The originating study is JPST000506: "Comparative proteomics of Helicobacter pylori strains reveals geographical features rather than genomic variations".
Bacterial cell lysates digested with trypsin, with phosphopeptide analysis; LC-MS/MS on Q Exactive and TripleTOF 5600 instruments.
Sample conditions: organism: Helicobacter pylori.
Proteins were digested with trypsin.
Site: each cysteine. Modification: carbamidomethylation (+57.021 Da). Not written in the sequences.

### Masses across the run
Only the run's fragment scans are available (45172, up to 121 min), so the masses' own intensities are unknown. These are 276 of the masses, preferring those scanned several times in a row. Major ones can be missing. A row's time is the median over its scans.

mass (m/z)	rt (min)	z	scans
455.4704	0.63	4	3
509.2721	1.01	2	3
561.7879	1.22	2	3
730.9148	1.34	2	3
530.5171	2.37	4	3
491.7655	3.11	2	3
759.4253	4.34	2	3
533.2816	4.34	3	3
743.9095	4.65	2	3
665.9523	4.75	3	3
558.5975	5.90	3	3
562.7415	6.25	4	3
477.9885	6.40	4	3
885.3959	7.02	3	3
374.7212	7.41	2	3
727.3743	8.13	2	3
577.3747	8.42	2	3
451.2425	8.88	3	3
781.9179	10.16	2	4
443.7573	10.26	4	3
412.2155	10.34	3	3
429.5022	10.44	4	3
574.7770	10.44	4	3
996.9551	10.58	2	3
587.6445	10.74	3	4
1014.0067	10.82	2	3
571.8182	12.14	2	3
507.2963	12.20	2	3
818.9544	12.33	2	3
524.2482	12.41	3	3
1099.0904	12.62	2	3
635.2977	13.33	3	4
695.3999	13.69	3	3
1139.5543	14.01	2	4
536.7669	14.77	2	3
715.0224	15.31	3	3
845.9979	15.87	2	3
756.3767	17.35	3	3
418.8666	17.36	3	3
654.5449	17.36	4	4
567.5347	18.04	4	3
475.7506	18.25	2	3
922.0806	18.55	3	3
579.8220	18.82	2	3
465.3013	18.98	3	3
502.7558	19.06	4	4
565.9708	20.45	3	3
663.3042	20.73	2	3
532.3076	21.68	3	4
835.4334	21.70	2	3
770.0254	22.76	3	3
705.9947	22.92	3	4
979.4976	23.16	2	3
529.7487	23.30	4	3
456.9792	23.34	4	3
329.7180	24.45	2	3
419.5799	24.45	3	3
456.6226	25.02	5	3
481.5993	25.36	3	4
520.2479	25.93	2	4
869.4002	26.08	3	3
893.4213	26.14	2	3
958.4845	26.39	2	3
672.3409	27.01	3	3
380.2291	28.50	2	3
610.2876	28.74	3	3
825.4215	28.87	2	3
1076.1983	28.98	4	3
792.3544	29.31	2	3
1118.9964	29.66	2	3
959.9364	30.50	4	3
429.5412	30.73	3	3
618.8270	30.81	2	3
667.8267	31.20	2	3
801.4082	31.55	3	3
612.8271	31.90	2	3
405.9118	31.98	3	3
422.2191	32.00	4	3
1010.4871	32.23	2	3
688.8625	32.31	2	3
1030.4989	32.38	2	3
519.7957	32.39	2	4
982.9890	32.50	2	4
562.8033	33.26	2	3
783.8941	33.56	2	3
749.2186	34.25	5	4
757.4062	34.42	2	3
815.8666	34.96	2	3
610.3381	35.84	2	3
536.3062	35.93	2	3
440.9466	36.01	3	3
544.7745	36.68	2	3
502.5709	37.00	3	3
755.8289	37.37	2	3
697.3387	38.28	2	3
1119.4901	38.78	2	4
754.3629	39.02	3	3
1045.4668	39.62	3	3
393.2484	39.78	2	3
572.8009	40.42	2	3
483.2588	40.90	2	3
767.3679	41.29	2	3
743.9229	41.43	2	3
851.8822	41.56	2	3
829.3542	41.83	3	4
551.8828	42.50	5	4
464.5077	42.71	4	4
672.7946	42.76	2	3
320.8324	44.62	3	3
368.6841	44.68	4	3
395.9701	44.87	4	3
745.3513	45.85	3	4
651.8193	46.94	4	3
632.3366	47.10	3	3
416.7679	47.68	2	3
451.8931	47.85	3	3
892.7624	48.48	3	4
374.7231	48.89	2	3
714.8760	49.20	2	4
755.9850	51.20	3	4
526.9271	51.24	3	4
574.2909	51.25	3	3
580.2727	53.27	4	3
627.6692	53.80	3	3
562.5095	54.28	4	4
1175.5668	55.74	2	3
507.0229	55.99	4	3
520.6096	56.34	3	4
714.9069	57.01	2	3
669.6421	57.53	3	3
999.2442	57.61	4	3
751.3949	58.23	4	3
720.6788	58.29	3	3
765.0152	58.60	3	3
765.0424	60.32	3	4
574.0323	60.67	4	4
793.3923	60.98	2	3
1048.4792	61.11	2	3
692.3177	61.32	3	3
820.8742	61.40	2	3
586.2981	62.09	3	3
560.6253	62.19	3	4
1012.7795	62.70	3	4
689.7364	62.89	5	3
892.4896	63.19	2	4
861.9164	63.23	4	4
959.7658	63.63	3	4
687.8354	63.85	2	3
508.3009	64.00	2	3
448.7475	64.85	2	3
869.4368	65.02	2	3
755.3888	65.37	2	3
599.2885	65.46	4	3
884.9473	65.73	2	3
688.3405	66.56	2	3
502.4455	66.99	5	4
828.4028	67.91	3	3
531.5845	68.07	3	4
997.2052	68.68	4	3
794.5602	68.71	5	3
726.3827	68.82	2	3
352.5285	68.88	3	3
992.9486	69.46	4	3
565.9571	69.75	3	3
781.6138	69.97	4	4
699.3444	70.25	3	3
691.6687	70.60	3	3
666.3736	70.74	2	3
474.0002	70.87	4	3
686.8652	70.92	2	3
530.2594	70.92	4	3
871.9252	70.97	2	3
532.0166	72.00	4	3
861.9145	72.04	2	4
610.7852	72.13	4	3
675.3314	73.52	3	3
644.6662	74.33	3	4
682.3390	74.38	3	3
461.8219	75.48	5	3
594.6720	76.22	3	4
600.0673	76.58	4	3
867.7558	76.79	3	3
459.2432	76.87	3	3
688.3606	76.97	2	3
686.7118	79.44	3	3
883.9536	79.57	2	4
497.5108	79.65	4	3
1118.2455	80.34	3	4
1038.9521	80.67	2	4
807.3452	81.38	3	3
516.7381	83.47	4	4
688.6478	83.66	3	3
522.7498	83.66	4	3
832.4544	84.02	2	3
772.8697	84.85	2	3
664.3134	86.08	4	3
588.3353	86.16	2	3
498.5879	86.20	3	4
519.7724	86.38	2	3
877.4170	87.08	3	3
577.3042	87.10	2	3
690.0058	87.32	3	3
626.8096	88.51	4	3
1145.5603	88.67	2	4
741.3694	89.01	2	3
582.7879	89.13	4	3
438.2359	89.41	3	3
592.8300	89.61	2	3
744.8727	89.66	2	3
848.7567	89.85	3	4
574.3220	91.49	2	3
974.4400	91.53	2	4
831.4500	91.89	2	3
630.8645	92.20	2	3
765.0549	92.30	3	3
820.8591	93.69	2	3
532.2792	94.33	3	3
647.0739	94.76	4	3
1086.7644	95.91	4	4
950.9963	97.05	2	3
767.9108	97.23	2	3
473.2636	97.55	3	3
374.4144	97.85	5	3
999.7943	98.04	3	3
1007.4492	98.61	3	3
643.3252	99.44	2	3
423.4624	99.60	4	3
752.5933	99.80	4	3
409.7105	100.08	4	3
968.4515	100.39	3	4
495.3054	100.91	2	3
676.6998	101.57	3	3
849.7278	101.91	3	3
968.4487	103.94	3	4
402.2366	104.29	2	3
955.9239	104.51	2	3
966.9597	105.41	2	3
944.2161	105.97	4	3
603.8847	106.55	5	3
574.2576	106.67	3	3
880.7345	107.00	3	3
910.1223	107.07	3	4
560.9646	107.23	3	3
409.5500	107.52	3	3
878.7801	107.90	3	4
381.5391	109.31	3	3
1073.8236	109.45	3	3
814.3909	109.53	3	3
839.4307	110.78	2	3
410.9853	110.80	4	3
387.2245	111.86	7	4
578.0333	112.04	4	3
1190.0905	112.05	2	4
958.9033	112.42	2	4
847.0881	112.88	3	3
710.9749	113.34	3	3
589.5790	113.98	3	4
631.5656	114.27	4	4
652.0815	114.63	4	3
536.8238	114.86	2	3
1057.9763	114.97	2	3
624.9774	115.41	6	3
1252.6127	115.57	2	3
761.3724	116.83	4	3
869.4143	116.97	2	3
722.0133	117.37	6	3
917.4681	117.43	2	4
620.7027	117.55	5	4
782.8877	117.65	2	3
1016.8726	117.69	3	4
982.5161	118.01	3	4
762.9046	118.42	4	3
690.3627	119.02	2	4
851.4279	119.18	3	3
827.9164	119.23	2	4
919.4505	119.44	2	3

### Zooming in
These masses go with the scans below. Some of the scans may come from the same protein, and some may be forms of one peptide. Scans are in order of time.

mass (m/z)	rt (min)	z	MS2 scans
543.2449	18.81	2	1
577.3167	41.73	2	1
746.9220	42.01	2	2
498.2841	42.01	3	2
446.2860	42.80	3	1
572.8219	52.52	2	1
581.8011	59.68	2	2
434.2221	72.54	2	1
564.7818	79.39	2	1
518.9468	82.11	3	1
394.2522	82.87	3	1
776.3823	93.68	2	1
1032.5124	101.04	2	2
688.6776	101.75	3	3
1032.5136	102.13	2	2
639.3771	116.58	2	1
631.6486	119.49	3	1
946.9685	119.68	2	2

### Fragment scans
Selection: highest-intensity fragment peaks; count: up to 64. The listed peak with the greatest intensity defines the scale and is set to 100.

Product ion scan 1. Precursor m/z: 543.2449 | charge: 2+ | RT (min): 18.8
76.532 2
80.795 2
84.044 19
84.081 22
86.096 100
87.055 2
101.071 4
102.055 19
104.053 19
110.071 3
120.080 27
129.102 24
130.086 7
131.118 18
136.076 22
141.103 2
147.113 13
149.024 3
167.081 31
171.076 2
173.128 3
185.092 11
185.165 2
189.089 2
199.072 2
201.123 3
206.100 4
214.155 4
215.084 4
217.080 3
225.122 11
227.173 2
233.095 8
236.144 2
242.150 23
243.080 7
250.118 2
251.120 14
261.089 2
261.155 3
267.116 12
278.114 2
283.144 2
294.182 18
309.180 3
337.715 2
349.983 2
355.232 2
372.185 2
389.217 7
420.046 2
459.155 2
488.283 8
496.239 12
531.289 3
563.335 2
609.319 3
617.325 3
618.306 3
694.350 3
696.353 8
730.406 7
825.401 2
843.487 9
Hits:
1) EMESLSDFK	confident, 99%
Source protein: tRNA threonylcarbamoyladenosine biosynthesis protein TsaB (HGK51_02020, A0ABD7CC95)
Identified fragments:
  147.11 y1 +K
  294.18 y2 +F
  496.24 y4 +SD
  609.32 y5 +L
  696.35 y6 +S
  825.40 y7 +E
  261.09 b2 +EM
  129.10 y1-H2O
  130.09 y1-NH3
  243.08 b2-H2O
  459.16 b4-H2O
  102.06 a1
  233.10 a2
  173.13 internal SL-CO
  189.09 internal ES-CO
  199.07 internal ES-H2O
  201.12 internal SL
  217.08 internal ES
  84.04 imm(E-H2O)
  84.08 imm(K-NH3)
  86.10 imm(L/I)
  104.05 imm(M)
  120.08 imm(F)
Apparently also in the isolation window: LQLLEVNQK (2+, m/z 542.82): b2 242.15, b3 355.23, y4 488.28, y5 617.33, y6 730.41, y7 843.49

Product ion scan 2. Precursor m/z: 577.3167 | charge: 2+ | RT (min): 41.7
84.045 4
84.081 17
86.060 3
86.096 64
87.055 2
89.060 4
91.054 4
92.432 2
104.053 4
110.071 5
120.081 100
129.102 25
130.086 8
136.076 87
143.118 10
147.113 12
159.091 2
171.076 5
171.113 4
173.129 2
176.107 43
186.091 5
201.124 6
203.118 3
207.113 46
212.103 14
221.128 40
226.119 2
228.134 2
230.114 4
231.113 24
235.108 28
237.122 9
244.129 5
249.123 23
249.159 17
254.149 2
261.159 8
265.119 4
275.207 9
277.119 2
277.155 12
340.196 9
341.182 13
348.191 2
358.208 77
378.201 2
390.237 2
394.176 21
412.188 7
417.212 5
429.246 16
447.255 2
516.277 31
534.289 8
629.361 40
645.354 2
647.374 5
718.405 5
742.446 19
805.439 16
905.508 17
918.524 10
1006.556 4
Hits:
1) FTYLISAPNK	confident, 99%
Source protein: a variant or close relative of Disulfide bond formation protein B (HGK51_02920, A0ABD7CBW6)
Identified fragments:
  147.11 y1 +K
  261.16 y2 +N
  358.21 y3 +P
  429.25 y4 +A
  516.28 y5 +S
  629.36 y6 +I
  742.45 y7 +L
  905.51 y8 +Y
  1006.56 y9 +T
  249.12 b2 +FT
  412.19 b3 +Y
  129.10 y1-H2O
  130.09 y1-NH3
  244.13 y2-NH3
  340.20 y3-H2O
  341.18 y3-NH3
  231.11 b2-H2O
  394.18 b3-H2O
  221.13 a2
  173.13 internal IS-CO
  201.12 internal IS
  212.10 internal PN
  237.12 internal TY-CO
  249.16 internal YL-CO
  265.12 internal TY
  277.16 internal YL
  378.20 internal TYL
  390.24 internal YLI
  84.08 imm(K-NH3)
  86.10 imm(L/I)
  87.06 imm(N)
  120.08 imm(F)
  136.08 imm(Y)

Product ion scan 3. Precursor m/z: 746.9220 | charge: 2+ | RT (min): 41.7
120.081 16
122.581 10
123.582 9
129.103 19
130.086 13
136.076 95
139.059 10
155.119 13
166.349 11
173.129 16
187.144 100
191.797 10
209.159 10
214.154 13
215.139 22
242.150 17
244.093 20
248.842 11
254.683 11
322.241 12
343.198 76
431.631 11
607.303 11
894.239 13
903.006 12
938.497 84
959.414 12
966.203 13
Hits:
1) TIQIVPHVTDEIK	fairly confident, 90%
Source protein: CTP synthase (pyrG, Q9ZM99)
Identified fragments:
  938.50 y8
  215.14 b2 +TI
  343.20 b3 +Q
  129.10 y1-H2O
  130.09 y1-NH3
  187.14 a2
  214.15 internal IQ-CO
  242.15 internal IQ

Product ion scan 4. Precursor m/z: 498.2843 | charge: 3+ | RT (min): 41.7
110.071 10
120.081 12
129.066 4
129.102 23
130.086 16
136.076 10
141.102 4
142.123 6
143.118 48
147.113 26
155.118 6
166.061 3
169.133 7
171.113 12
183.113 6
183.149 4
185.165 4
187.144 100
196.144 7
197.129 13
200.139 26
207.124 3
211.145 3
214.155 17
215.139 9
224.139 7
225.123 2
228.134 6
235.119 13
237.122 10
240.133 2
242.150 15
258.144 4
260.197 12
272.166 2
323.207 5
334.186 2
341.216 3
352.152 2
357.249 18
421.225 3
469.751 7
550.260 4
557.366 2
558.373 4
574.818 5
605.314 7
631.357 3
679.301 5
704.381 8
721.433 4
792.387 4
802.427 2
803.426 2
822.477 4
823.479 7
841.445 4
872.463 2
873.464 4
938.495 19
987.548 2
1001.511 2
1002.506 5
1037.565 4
Hits:
1) TIQIVPHVTDEIK	confident, 99%
Source protein: CTP synthase (pyrG, Q9ZM99)
Identified fragments:
  147.11 y1 +K
  260.20 y2 +I
  605.31 y5 +TDE
  704.38 y6 +V
  841.45 y7 +H
  421.23 y7²⁺
  938.50 y8 +P
  469.75 y8²⁺
  1037.57 y9 +V
  215.14 b2 +TI
  129.10 y1-H2O
  130.09 y1-NH3
  197.13 b2-H2O
  187.14 a2
  334.19 internal VPH
  341.22 internal QIV
  550.26 internal PHVTD
  679.30 internal PHVTDE
  110.07 imm(H)

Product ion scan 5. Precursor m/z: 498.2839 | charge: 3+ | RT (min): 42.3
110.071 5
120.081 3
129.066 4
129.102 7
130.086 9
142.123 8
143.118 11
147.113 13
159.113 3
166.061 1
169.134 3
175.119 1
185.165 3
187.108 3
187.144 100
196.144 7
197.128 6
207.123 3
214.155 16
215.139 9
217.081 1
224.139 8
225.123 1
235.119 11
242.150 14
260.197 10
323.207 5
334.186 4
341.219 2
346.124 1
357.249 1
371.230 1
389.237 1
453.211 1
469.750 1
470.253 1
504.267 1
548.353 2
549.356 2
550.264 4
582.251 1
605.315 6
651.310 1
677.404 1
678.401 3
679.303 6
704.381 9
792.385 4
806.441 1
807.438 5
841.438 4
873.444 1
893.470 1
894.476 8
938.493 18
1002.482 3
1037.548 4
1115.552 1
Same precursor as scan 4. The peaks in common include that scan's b2, y1, y2, y5, y6, y7, y8 and y8²⁺.
Hits:
1) TIQIVPHVTDEIK	confident, 99%
Source protein: CTP synthase (pyrG, Q9ZM99)
Identified fragments:
  147.11 y1 +K
  260.20 y2 +I
  389.24 y3 +E
  504.27 y4 +D
  605.32 y5 +T
  704.38 y6 +V
  841.44 y7 +H
  938.49 y8 +P
  469.75 y8²⁺
  215.14 b2 +TI
  129.10 y1-H2O
  130.09 y1-NH3
  371.23 y3-H2O
  197.13 b2-H2O
  187.14 a2
  207.12 internal PH-CO
  214.16 internal IQ-CO
  217.08 internal TD
  235.12 internal PH
  242.15 internal IQ
  334.19 internal VPH
  341.22 internal QIV
  346.12 internal TDE
  453.21 internal HVTD
  550.26 internal PHVTD
  679.30 internal PHVTDE
  110.07 imm(H)

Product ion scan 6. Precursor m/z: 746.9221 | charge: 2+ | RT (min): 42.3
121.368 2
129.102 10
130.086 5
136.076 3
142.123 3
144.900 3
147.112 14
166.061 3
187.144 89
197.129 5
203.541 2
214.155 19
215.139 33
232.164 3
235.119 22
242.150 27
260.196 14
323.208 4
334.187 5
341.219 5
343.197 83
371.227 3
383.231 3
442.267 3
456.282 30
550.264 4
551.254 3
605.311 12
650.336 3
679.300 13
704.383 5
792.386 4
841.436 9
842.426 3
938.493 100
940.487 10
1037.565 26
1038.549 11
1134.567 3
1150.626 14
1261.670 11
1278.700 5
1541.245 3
The same precursor as scan 3. Shared peaks include that scan's b2, b3 and y8.
Hits:
1) TIQIVPHVTDEIK	confident, 99%
Source protein: CTP synthase (pyrG, Q9ZM99)
Identified fragments:
  147.11 y1 +K
  260.20 y2 +I
  605.31 y5 +TDE
  704.38 y6 +V
  841.44 y7 +H
  938.49 y8 +P
  1037.57 y9 +V
  1150.63 y10 +I
  1278.70 y11 +Q
  215.14 b2 +TI
  343.20 b3 +Q
  456.28 b4 +I
  129.10 y1-H2O
  130.09 y1-NH3
  371.23 y3-H2O
  1261.67 y11-NH3
  197.13 b2-H2O
  187.14 a2
  214.16 internal IQ-CO
  235.12 internal PH
  242.15 internal IQ
  334.19 internal VPH
  341.22 internal QIV
  550.26 internal PHVTD
  679.30 internal PHVTDE

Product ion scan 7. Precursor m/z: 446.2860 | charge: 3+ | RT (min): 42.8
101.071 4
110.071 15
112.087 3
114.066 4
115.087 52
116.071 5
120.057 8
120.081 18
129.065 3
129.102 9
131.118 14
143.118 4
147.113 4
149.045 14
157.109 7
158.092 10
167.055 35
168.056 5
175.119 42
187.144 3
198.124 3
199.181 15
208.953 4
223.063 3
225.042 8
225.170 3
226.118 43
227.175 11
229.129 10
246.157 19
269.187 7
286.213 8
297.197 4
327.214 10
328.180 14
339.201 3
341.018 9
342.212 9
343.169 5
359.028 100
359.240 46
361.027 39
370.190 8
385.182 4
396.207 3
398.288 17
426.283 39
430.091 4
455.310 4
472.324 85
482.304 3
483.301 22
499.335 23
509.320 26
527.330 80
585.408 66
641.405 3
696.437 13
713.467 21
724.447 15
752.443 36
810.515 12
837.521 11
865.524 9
Hits:
1) RLGVTPQIILAR	confident, 99%
Source protein: CTP synthase (pyrG, Q9ZM99)
Identified fragments:
  175.12 y1 +R
  246.16 y2 +A
  359.24 y3 +L
  472.32 y4 +I
  585.41 y5 +I
  713.47 y6 +Q
  810.52 y7 +P
  327.21 b3 +RLG
  426.28 b4 +V
  527.33 b5 +T
  752.44 b7 +PQ
  865.52 b8 +I
  157.11 y1-H2O
  158.09 y1-NH3
  229.13 y2-NH3
  342.21 y3-NH3
  696.44 y6-NH3
  509.32 b5-H2O
  398.29 a4
  499.34 a5
  724.45 a7
  198.12 internal PQ-CO
  199.18 internal II-CO
  226.12 internal PQ
  227.18 internal II
  339.20 internal PQI
  101.07 imm(Q)
  112.09 imm(R-NH3)

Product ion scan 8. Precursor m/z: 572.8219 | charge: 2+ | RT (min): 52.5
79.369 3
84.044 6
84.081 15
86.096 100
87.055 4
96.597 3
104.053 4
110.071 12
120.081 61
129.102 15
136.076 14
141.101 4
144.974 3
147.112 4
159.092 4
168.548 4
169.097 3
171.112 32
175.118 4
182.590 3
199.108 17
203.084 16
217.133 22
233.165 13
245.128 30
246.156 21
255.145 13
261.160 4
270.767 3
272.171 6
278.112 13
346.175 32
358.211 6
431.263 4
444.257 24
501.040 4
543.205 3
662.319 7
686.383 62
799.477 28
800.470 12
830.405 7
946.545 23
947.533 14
Hits:
1) TPFILETAPR	confident, 99%
Source protein: Tetraacyldisaccharide 4'-kinase (lpxK, A0ABD7CB72)
Identified fragments:
  175.12 y1 +R
  272.17 y2 +P
  444.26 y4 +TA
  686.38 y6 +LE
  799.48 y7 +I
  946.55 y8 +F
  199.11 b2 +TP
  346.18 b3 +F
  255.15 y2-NH3
  171.11 a2
  141.10 internal AP-CO
  169.10 internal AP
  217.13 internal PF-CO
  233.17 internal FI-CO
  245.13 internal PF
  261.16 internal FI
  358.21 internal PFI
  84.04 imm(E-H2O)
  86.10 imm(L/I)
  120.08 imm(F)

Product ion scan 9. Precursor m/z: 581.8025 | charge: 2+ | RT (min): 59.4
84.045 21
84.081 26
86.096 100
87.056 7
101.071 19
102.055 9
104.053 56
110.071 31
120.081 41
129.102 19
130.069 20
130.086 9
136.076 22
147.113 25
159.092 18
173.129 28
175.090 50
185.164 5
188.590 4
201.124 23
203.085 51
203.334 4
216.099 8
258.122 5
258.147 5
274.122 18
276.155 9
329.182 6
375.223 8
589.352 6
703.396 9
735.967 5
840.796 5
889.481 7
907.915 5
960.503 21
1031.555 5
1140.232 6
Hits:
1) MAAWNTLVEK	confident, 99%
Source protein: CTP synthase (pyrG, Q9ZM99)
Identified fragments:
  147.11 y1 +K
  276.16 y2 +E
  375.22 y3 +V
  589.35 y5 +TL
  703.40 y6 +N
  889.48 y7 +W
  960.50 y8 +A
  1031.56 y9 +A
  203.09 b2 +MA
  274.12 b3 +A
  129.10 y1-H2O
  130.09 y1-NH3
  258.15 y2-H2O
  175.09 a2
  216.10 internal NT
  258.12 internal AW
  329.18 internal NTL
  84.05 imm(E-H2O)
  84.08 imm(K-NH3)
  86.10 imm(L/I)
  87.06 imm(N)
  102.06 imm(E)
  104.05 imm(M)
  159.09 imm(W)

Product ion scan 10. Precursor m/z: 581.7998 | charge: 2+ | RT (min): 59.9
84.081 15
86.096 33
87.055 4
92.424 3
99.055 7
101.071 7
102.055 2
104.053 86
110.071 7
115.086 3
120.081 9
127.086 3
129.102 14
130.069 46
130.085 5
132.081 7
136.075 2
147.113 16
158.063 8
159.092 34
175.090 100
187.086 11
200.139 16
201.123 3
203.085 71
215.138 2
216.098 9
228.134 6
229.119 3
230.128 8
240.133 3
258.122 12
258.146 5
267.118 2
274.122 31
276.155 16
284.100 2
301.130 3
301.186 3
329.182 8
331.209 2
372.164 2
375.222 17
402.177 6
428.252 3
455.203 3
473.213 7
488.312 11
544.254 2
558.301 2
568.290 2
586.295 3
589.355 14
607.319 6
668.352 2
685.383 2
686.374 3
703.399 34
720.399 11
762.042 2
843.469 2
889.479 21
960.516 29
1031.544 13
Same precursor as scan 9. The peaks in common include scan 9's y1, y2, y3, y5, y6, y7, y8 and y9.
Hits:
1) MAAWNTLVEK	confident, 99%
Source protein: CTP synthase (pyrG, Q9ZM99)
Identified fragments:
  147.11 y1 +K
  276.16 y2 +E
  375.22 y3 +V
  488.31 y4 +L
  589.36 y5 +T
  703.40 y6 +N
  889.48 y7 +W
  960.52 y8 +A
  1031.54 y9 +A
  203.09 b2 +MA
  274.12 b3 +A
  129.10 y1-H2O
  130.09 y1-NH3
  258.15 y2-H2O
  685.38 y6-H2O
  686.37 y6-NH3
  175.09 a2
  201.12 internal VE-CO
  215.14 internal TL
  216.10 internal NT
  229.12 internal VE
  230.13 internal AW-CO
  258.12 internal AW
  301.13 internal WN
  329.18 internal NTL
  372.16 internal AWN
  402.18 internal WNT
  428.25 internal NTLV
  473.21 internal AWNT
  84.08 imm(K-NH3)
  86.10 imm(L/I)
  87.06 imm(N)
  102.06 imm(E)
  104.05 imm(M)
  159.09 imm(W)

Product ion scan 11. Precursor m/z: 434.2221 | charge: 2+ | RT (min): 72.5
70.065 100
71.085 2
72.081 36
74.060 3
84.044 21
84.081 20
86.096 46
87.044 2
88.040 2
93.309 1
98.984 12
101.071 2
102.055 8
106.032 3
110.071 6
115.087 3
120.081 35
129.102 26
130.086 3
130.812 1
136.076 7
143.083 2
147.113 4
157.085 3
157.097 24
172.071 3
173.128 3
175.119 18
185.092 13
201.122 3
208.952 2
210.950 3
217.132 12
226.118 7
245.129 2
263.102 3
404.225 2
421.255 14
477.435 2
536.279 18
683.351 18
Hits:
1) SPFDFVR	fairly confident, 95%
Source protein: Beta-(1,3)-galactyltransferase (jhp0563, H6VYV0)
Identified fragments:
  175.12 y1 +R
  421.26 y3 +FV
  536.28 y4 +D
  683.35 y5 +F
  185.09 b2 +SP
  404.23 y3-NH3
  157.10 a2
  217.13 internal PF-CO
  245.13 internal PF
  263.10 internal FD
  70.07 imm(P)
  72.08 imm(V)
  88.04 imm(D)
  120.08 imm(F)

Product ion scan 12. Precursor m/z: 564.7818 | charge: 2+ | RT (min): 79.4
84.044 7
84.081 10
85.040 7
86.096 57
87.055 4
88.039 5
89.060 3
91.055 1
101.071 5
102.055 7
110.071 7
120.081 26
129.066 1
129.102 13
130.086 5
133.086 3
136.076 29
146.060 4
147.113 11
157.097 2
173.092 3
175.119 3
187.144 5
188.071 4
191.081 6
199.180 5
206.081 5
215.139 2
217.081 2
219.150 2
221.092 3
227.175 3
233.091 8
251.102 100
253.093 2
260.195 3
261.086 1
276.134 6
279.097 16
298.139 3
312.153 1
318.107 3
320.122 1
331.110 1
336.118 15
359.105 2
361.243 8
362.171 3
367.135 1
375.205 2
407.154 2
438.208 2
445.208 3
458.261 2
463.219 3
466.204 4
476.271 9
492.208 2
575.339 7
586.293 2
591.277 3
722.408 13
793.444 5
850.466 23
Hits:
1) DYGAFVDTIK	confident, 99%
Source protein: Dipeptide ABC transporter permease DppB (dppB, A0A1Q2TS62)
Identified fragments:
  147.11 y1 +K
  260.20 y2 +I
  361.24 y3 +T
  476.27 y4 +D
  575.34 y5 +V
  722.41 y6 +F
  793.44 y7 +A
  850.47 y8 +G
  279.10 b2 +DY
  336.12 b3 +G
  407.15 b4 +A
  129.10 y1-H2O
  130.09 y1-NH3
  458.26 y4-H2O
  261.09 b2-H2O
  318.11 b3-H2O
  88.04 a1
  251.10 a2
  101.07 internal GA-CO
  129.07 internal GA
  187.14 internal TI-CO
  215.14 internal TI
  217.08 internal DT
  221.09 internal YG
  276.13 internal GAF
  362.17 internal FVD
  375.21 internal GAFV
  463.22 internal FVDT
  84.08 imm(K-NH3)
  86.10 imm(L/I)
  120.08 imm(F)
  136.08 imm(Y)

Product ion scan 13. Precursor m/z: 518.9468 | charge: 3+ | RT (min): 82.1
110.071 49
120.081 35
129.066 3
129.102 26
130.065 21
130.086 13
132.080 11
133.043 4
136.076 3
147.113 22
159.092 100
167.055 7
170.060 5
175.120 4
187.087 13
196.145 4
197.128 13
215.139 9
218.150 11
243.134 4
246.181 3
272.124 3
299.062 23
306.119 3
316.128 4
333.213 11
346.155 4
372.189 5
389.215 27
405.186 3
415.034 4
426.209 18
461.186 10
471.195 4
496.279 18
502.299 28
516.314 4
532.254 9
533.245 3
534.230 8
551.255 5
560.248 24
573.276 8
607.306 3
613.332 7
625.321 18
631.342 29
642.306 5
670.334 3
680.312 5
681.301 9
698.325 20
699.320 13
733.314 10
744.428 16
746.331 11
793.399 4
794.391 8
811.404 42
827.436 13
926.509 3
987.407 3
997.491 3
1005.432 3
Hits:
1) QVHGEFLLELGNAK	confident, 99%
Source protein: Disulfide bond formation protein B (HGK51_02920, A0ABD7CBW6)
Identified fragments:
  147.11 y1 +K
  218.15 y2 +A
  389.22 y4 +GN
  502.30 y5 +L
  631.34 y6 +E
  744.43 y7 +L
  551.26 b5
  698.33 b6 +F
  811.40 b7 +L
  129.10 y1-H2O
  130.09 y1-NH3
  372.19 y4-NH3
  613.33 y6-H2O
  405.19 b4-NH3
  533.25 b5-H2O
  534.23 b5-NH3
  680.31 b6-H2O
  681.30 b6-NH3
  793.40 b7-H2O
  794.39 b7-NH3
  670.33 a6
  215.14 internal LE-CO
  243.13 internal LE
  110.07 imm(H)
  120.08 imm(F)
Apparently also in the isolation window: KGCDVWWEYSVK (3+, m/z 519.58): y2 246.18, y3 333.21, b3 346.16, y4 496.28, b5 560.25, y5 625.32, b6 746.33

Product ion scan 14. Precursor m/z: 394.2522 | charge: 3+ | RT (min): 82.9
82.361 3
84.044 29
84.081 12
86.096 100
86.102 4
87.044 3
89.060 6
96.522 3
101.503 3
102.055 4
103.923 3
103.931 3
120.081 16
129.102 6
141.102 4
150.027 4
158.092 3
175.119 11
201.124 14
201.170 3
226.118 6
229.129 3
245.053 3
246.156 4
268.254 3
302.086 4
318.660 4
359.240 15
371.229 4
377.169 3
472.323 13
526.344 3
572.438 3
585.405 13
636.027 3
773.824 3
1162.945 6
Against scan 7, the neutral mass is about 156.10 Da lighter. Shared peaks include scan 7's y1, y2, y3, y4 and y5. Shifted by that mass: that scan's b5 to 371.23 (b4 here).
Hits:
1) LGVTPQIILAR	confident, 99%
Source protein: CTP synthase (pyrG, Q9ZM99)
Identified fragments:
  175.12 y1 +R
  246.16 y2 +A
  359.24 y3 +L
  472.32 y4 +I
  585.41 y5 +I
  371.23 b4
  158.09 y1-NH3
  229.13 y2-NH3
  201.12 internal VT
  226.12 internal PQ
  84.04 imm(Q-NH3)
  86.10 imm(L/I)

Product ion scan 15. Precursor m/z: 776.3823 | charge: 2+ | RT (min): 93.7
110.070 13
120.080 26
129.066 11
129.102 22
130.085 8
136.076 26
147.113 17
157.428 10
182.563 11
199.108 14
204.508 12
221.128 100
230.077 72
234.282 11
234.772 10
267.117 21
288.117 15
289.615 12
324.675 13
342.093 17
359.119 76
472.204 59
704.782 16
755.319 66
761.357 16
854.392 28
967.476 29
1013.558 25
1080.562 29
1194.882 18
Hits:
1) DNELILVSYENDK	confident, 99%
Source protein: a variant or close relative of Disulfide bond formation protein B (HGK51_02920, A0ABD7CBW6)
Identified fragments:
  147.11 y1 +K
  755.32 y6
  854.39 y7 +V
  967.48 y8 +L
  1080.56 y9 +I
  230.08 b2 +DN
  359.12 b3 +E
  472.20 b4 +L
  129.10 y1-H2O
  130.09 y1-NH3
  342.09 b3-NH3
  136.08 imm(Y)

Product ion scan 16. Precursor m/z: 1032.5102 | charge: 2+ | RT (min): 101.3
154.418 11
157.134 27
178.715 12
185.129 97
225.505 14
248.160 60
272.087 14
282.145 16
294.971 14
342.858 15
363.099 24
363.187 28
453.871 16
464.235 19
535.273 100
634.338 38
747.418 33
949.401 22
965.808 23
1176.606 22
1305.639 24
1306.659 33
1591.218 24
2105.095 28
Hits:
1) IALSCDVEQDSVIVATDTK	confident, 99%
Source protein: CTP synthase (pyrG, Q9ZM99)
Identified fragments:
  248.16 y2 +TK
  363.19 y3 +D
  464.24 y4 +T
  535.27 y5 +A
  634.34 y6 +V
  747.42 y7 +I
  1176.61 y11
  185.13 b2 +IA
  157.13 a2
  363.10 internal SCD

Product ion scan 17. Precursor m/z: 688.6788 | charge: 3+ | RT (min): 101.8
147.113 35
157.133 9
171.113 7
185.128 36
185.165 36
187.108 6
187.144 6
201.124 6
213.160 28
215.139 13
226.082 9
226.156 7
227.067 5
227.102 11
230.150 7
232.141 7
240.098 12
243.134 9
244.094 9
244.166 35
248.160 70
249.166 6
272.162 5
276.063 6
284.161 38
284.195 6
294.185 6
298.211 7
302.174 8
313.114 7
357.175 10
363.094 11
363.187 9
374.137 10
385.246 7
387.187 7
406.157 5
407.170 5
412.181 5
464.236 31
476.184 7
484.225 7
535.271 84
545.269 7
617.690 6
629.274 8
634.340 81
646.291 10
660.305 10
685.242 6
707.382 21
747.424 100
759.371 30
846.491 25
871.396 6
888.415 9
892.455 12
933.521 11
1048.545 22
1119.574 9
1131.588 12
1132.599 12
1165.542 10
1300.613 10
The same neutral mass as scan 16, at another charge and at about the same time. The peaks in common include that scan's b2, y2, y3, y4, y5, y6 and y7.
Hits:
1) IALSCDVEQDSVIVATDTK	confident, 99%
Source protein: CTP synthase (pyrG, Q9ZM99)
Identified fragments:
  147.11 y1 +K
  248.16 y2 +T
  363.19 y3 +D
  464.24 y4 +T
  535.27 y5 +A
  634.34 y6 +V
  747.42 y7 +I
  846.49 y8 +V
  933.52 y9 +S
  1048.55 y10 +D
  185.13 b2 +IA
  298.21 b3 +L
  385.25 b4 +S
  545.27 b5 +C
  660.31 b6 +D
  759.37 b7 +V
  888.42 b8 +E
  230.15 y2-H2O
  157.13 a2
  171.11 internal VA
  185.17 internal VI-CO
  187.11 internal SV
  201.12 internal LS
  213.16 internal VI
  244.09 internal QD
  272.16 internal ALS
  276.06 internal CD
  284.20 internal IVA
  357.18 internal VEQ
  363.09 internal SCD
  387.19 internal VATD

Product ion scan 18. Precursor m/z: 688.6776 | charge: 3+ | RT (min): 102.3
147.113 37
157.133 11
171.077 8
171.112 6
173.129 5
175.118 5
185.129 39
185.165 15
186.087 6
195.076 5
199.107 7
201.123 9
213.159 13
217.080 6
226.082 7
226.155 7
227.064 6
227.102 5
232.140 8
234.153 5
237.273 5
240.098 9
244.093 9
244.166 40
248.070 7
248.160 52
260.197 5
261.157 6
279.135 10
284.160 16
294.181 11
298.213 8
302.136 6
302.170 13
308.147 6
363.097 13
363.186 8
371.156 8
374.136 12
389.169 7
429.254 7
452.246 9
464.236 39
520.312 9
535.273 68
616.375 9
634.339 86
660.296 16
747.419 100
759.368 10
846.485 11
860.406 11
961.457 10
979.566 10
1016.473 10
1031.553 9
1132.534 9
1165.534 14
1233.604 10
Same precursor as scan 17. Shared peaks include scan 17's y1, y2, y3, y4, y5, y6, y7 and y8.
Hits:
1) IALSCDVEQDSVIVATDTK	confident, 99%
Source protein: CTP synthase (pyrG, Q9ZM99)
Identified fragments:
  147.11 y1 +K
  248.16 y2 +T
  363.19 y3 +D
  464.24 y4 +T
  535.27 y5 +A
  634.34 y6 +V
  747.42 y7 +I
  846.49 y8 +V
  185.13 b2 +IA
  298.21 b3 +L
  660.30 b6 +SCD
  759.37 b7 +V
  1016.47 b9 +EQ
  157.13 a2
  171.11 internal VA
  173.13 internal LS-CO
  185.17 internal VI-CO
  201.12 internal LS
  213.16 internal VI
  217.08 internal TD
  244.09 internal QD
  248.07 internal SC
  302.14 internal DSV
  363.10 internal SCD
  389.17 internal ATDT

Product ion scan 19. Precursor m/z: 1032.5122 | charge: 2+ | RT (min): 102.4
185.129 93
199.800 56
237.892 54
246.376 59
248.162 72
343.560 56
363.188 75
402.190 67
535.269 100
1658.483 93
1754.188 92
The same neutral mass as scan 18, in a different charge state and at about the same time. Recurring here: scan 18's b2, y2, y3 and y5.
Hits:
1) IALSCDVEQDSVIVATDTK	tentative, 60%
2) anything else	tentative, 40%
Source protein: CTP synthase (pyrG, Q9ZM99), if the peptide is right
Identified fragments:
  248.16 y2 +TK
  363.19 y3 +D
  535.27 y5 +AT
  185.13 b2 +IA

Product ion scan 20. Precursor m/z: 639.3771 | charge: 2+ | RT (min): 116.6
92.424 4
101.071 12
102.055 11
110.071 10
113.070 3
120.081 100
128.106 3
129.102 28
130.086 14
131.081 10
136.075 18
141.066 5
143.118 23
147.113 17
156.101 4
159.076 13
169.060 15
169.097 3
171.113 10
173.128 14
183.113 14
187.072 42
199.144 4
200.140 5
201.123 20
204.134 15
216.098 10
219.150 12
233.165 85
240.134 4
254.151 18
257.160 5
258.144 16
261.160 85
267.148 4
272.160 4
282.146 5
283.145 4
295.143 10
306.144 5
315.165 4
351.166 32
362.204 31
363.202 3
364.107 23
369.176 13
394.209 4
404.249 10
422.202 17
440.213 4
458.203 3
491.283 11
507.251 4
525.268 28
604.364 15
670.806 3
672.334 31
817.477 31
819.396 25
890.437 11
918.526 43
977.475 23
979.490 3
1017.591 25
Hits:
1) IFVTGGVLSSLGK	confident, 99%
Source protein: CTP synthase (pyrG, Q9ZM99)
Identified fragments:
  147.11 y1 +K
  204.13 y2 +G
  404.25 y4 +SL
  491.28 y5 +S
  604.36 y6 +L
  817.48 y9 +GGV
  918.53 y10 +T
  1017.59 y11 +V
  261.16 b2 +IF
  129.10 y1-H2O
  130.09 y1-NH3
  233.17 a2
  131.08 internal TG-CO
  141.07 internal TG-H2O
  143.12 internal LG-CO
  159.08 internal TG
  171.11 internal LG
  173.13 internal VT-CO
  183.11 internal VT-H2O
  201.12 internal VT
  216.10 internal TGG
  240.13 internal VTG-H2O
  258.14 internal VTG
  315.17 internal VTGG
  120.08 imm(F)

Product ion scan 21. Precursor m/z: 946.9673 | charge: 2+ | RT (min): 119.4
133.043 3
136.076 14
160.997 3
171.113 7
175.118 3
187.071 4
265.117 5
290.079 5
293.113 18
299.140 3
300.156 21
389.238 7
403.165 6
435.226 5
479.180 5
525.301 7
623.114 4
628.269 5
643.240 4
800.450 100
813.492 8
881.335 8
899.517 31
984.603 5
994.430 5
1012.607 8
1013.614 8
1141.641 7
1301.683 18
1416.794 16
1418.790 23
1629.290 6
Hits:
1) LGEYECEIVPNSLLEK	confident, 99%
Source protein: a variant or close relative of CTP synthase (pyrG, Q9ZM99)
Identified fragments:
  389.24 y3 +LEK
  800.45 y7
  899.52 y8 +V
  1012.61 y9 +I
  1141.64 y10 +E
  1301.68 y11 +C
  171.11 b2 +LG
  300.16 b3 +E
  881.34 b7
  994.43 b8 +I
  187.07 internal GE
  265.12 internal EY-CO
  290.08 internal EC
  293.11 internal EY
  403.17 internal CEI
  479.18 internal GEYE
  525.30 internal PNSLL
  133.04 imm(C(cam))
  136.08 imm(Y)
  1013.61 y9 13C

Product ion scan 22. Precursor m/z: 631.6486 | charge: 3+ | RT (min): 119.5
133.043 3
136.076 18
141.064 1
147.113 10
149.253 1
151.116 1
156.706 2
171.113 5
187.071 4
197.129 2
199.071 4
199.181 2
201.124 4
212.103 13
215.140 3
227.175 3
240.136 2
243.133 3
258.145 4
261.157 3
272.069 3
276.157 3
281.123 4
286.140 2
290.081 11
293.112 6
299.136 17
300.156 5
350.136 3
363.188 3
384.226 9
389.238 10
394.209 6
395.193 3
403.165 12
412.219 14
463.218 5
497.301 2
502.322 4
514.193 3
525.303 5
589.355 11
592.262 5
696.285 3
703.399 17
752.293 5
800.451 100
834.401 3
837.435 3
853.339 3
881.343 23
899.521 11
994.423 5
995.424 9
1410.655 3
The same neutral mass as scan 21, at another charge and at about the same time. Recurring here: scan 21's b2, b3, b7, b8, y3, y7 and y8.
Hits:
1) LGEYECEIVPNSLLEK	confident, 99%
Source protein: a variant or close relative of CTP synthase (pyrG, Q9ZM99)
Identified fragments:
  147.11 y1 +K
  276.16 y2 +E
  389.24 y3 +L
  502.32 y4 +L
  589.36 y5 +S
  703.40 y6 +N
  800.45 y7 +P
  899.52 y8 +V
  171.11 b2 +LG
  300.16 b3 +E
  463.22 b4 +Y
  592.26 b5 +E
  752.29 b6 +C
  881.34 b7 +E
  994.42 b8 +I
  258.15 y2-H2O
  853.34 a7
  187.07 internal GE
  197.13 internal VP
  199.18 internal LL-CO
  201.12 internal SL
  212.10 internal PN
  215.14 internal EI-CO
  227.18 internal LL
  243.13 internal EI
  272.07 internal EC-H2O
  281.12 internal PNS-H2O
  290.08 internal EC
  293.11 internal EY
  299.14 internal PNS
  350.14 internal GEY
  403.17 internal CEI
  412.22 internal PNSL
  525.30 internal PNSLL
  133.04 imm(C(cam))
  136.08 imm(Y)

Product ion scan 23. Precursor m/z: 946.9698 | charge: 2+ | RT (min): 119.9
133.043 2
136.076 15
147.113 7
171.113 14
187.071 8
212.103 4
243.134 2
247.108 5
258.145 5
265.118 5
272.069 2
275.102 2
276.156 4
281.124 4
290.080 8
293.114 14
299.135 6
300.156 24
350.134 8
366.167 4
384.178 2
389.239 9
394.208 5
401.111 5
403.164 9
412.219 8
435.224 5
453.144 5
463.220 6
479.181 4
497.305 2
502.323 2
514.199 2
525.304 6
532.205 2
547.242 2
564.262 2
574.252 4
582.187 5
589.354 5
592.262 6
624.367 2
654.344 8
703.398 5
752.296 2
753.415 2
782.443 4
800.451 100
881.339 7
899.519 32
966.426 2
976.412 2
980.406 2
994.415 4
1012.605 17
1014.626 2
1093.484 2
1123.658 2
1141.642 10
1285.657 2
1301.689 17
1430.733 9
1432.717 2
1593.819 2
Same neutral mass as scan 22, at another charge and at about the same time. The peaks in common include scan 22's y1, y2, y3, y4, y5, y6, y7 and y8.
Hits:
1) LGEYECEIVPNSLLEK	confident, 99%
Source protein: a variant or close relative of CTP synthase (pyrG, Q9ZM99)
Identified fragments:
  147.11 y1 +K
  276.16 y2 +E
  389.24 y3 +L
  502.32 y4 +L
  589.35 y5 +S
  703.40 y6 +N
  800.45 y7 +P
  899.52 y8 +V
  1012.61 y9 +I
  1141.64 y10 +E
  1301.69 y11 +C
  1430.73 y12 +E
  171.11 b2 +LG
  300.16 b3 +E
  463.22 b4 +Y
  592.26 b5 +E
  752.30 b6 +C
  881.34 b7 +E
  994.42 b8 +I
  1093.48 b9 +V
  258.15 y2-H2O
  782.44 y7-H2O
  574.25 b5-H2O
  976.41 b8-H2O
  435.22 a4
  564.26 a5
  966.43 a8
  187.07 internal GE
  212.10 internal PN
  243.13 internal EI
  265.12 internal EY-CO
  272.07 internal EC-H2O
  275.10 internal EY-H2O
  281.12 internal PNS-H2O
  290.08 internal EC
  293.11 internal EY
  299.14 internal PNS
  350.13 internal GEY
  403.16 internal CEI
  412.22 internal PNSL
  453.14 internal YEC
  479.18 internal GEYE
  525.30 internal PNSLL
  532.21 internal ECEI
  582.19 internal EYEC
  654.34 internal PNSLLE
  133.04 imm(C(cam))
  136.08 imm(Y)

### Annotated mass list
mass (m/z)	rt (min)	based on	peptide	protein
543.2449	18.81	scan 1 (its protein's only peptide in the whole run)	EMESLSDFK	tRNA threonylcarbamoyladenosine biosynthesis protein TsaB (A0ABD7CC95) (rests on one peptide)
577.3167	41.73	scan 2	FTYLISAPNK	a variant or close relative of Disulfide bond formation protein B (A0ABD7CBW6)
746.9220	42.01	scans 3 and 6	TIQIVPHVTDEIK	pyrG
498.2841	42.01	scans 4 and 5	TIQIVPHVTDEIK	pyrG
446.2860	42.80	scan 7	RLGVTPQIILAR	pyrG
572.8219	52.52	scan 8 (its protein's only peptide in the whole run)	TPFILETAPR	lpxK (rests on one peptide)
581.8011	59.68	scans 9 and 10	MAAWNTLVEK	pyrG
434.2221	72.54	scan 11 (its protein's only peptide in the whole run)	SPFDFVR	Beta-(1,3)-galactyltransferase (H6VYV0) (rests on one peptide)
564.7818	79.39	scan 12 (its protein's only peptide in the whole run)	DYGAFVDTIK	dppB (rests on one peptide)
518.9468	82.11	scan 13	QVHGEFLLELGNAK	Disulfide bond formation protein B (A0ABD7CBW6)
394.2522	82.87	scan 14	LGVTPQIILAR	pyrG
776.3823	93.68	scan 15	DNELILVSYENDK	a variant or close relative of Disulfide bond formation protein B (A0ABD7CBW6)
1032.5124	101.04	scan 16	IALSCDVEQDSVIVATDTK	pyrG
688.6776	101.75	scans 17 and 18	IALSCDVEQDSVIVATDTK	pyrG
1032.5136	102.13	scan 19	IALSCDVEQDSVIVATDTK (uncertain)	pyrG, if the peptide is right
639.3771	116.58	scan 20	IFVTGGVLSSLGK	pyrG
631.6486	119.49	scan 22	LGEYECEIVPNSLLEK	a variant or close relative of pyrG
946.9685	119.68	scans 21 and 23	LGEYECEIVPNSLLEK	a variant or close relative of pyrG

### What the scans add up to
- Scans 2, 13 and 15: 3 peptides of Disulfide bond formation protein B (HGK51_02920, A0ABD7CBW6) or of its close relatives.
- Scans 3, 4, 5, 6, 7, 9, 10, 14, 16, 17, 18, 20, 21, 22 and 23: 7 peptides of CTP synthase (pyrG, Q9ZM99) or of its close relatives. Scan 19 may belong here too.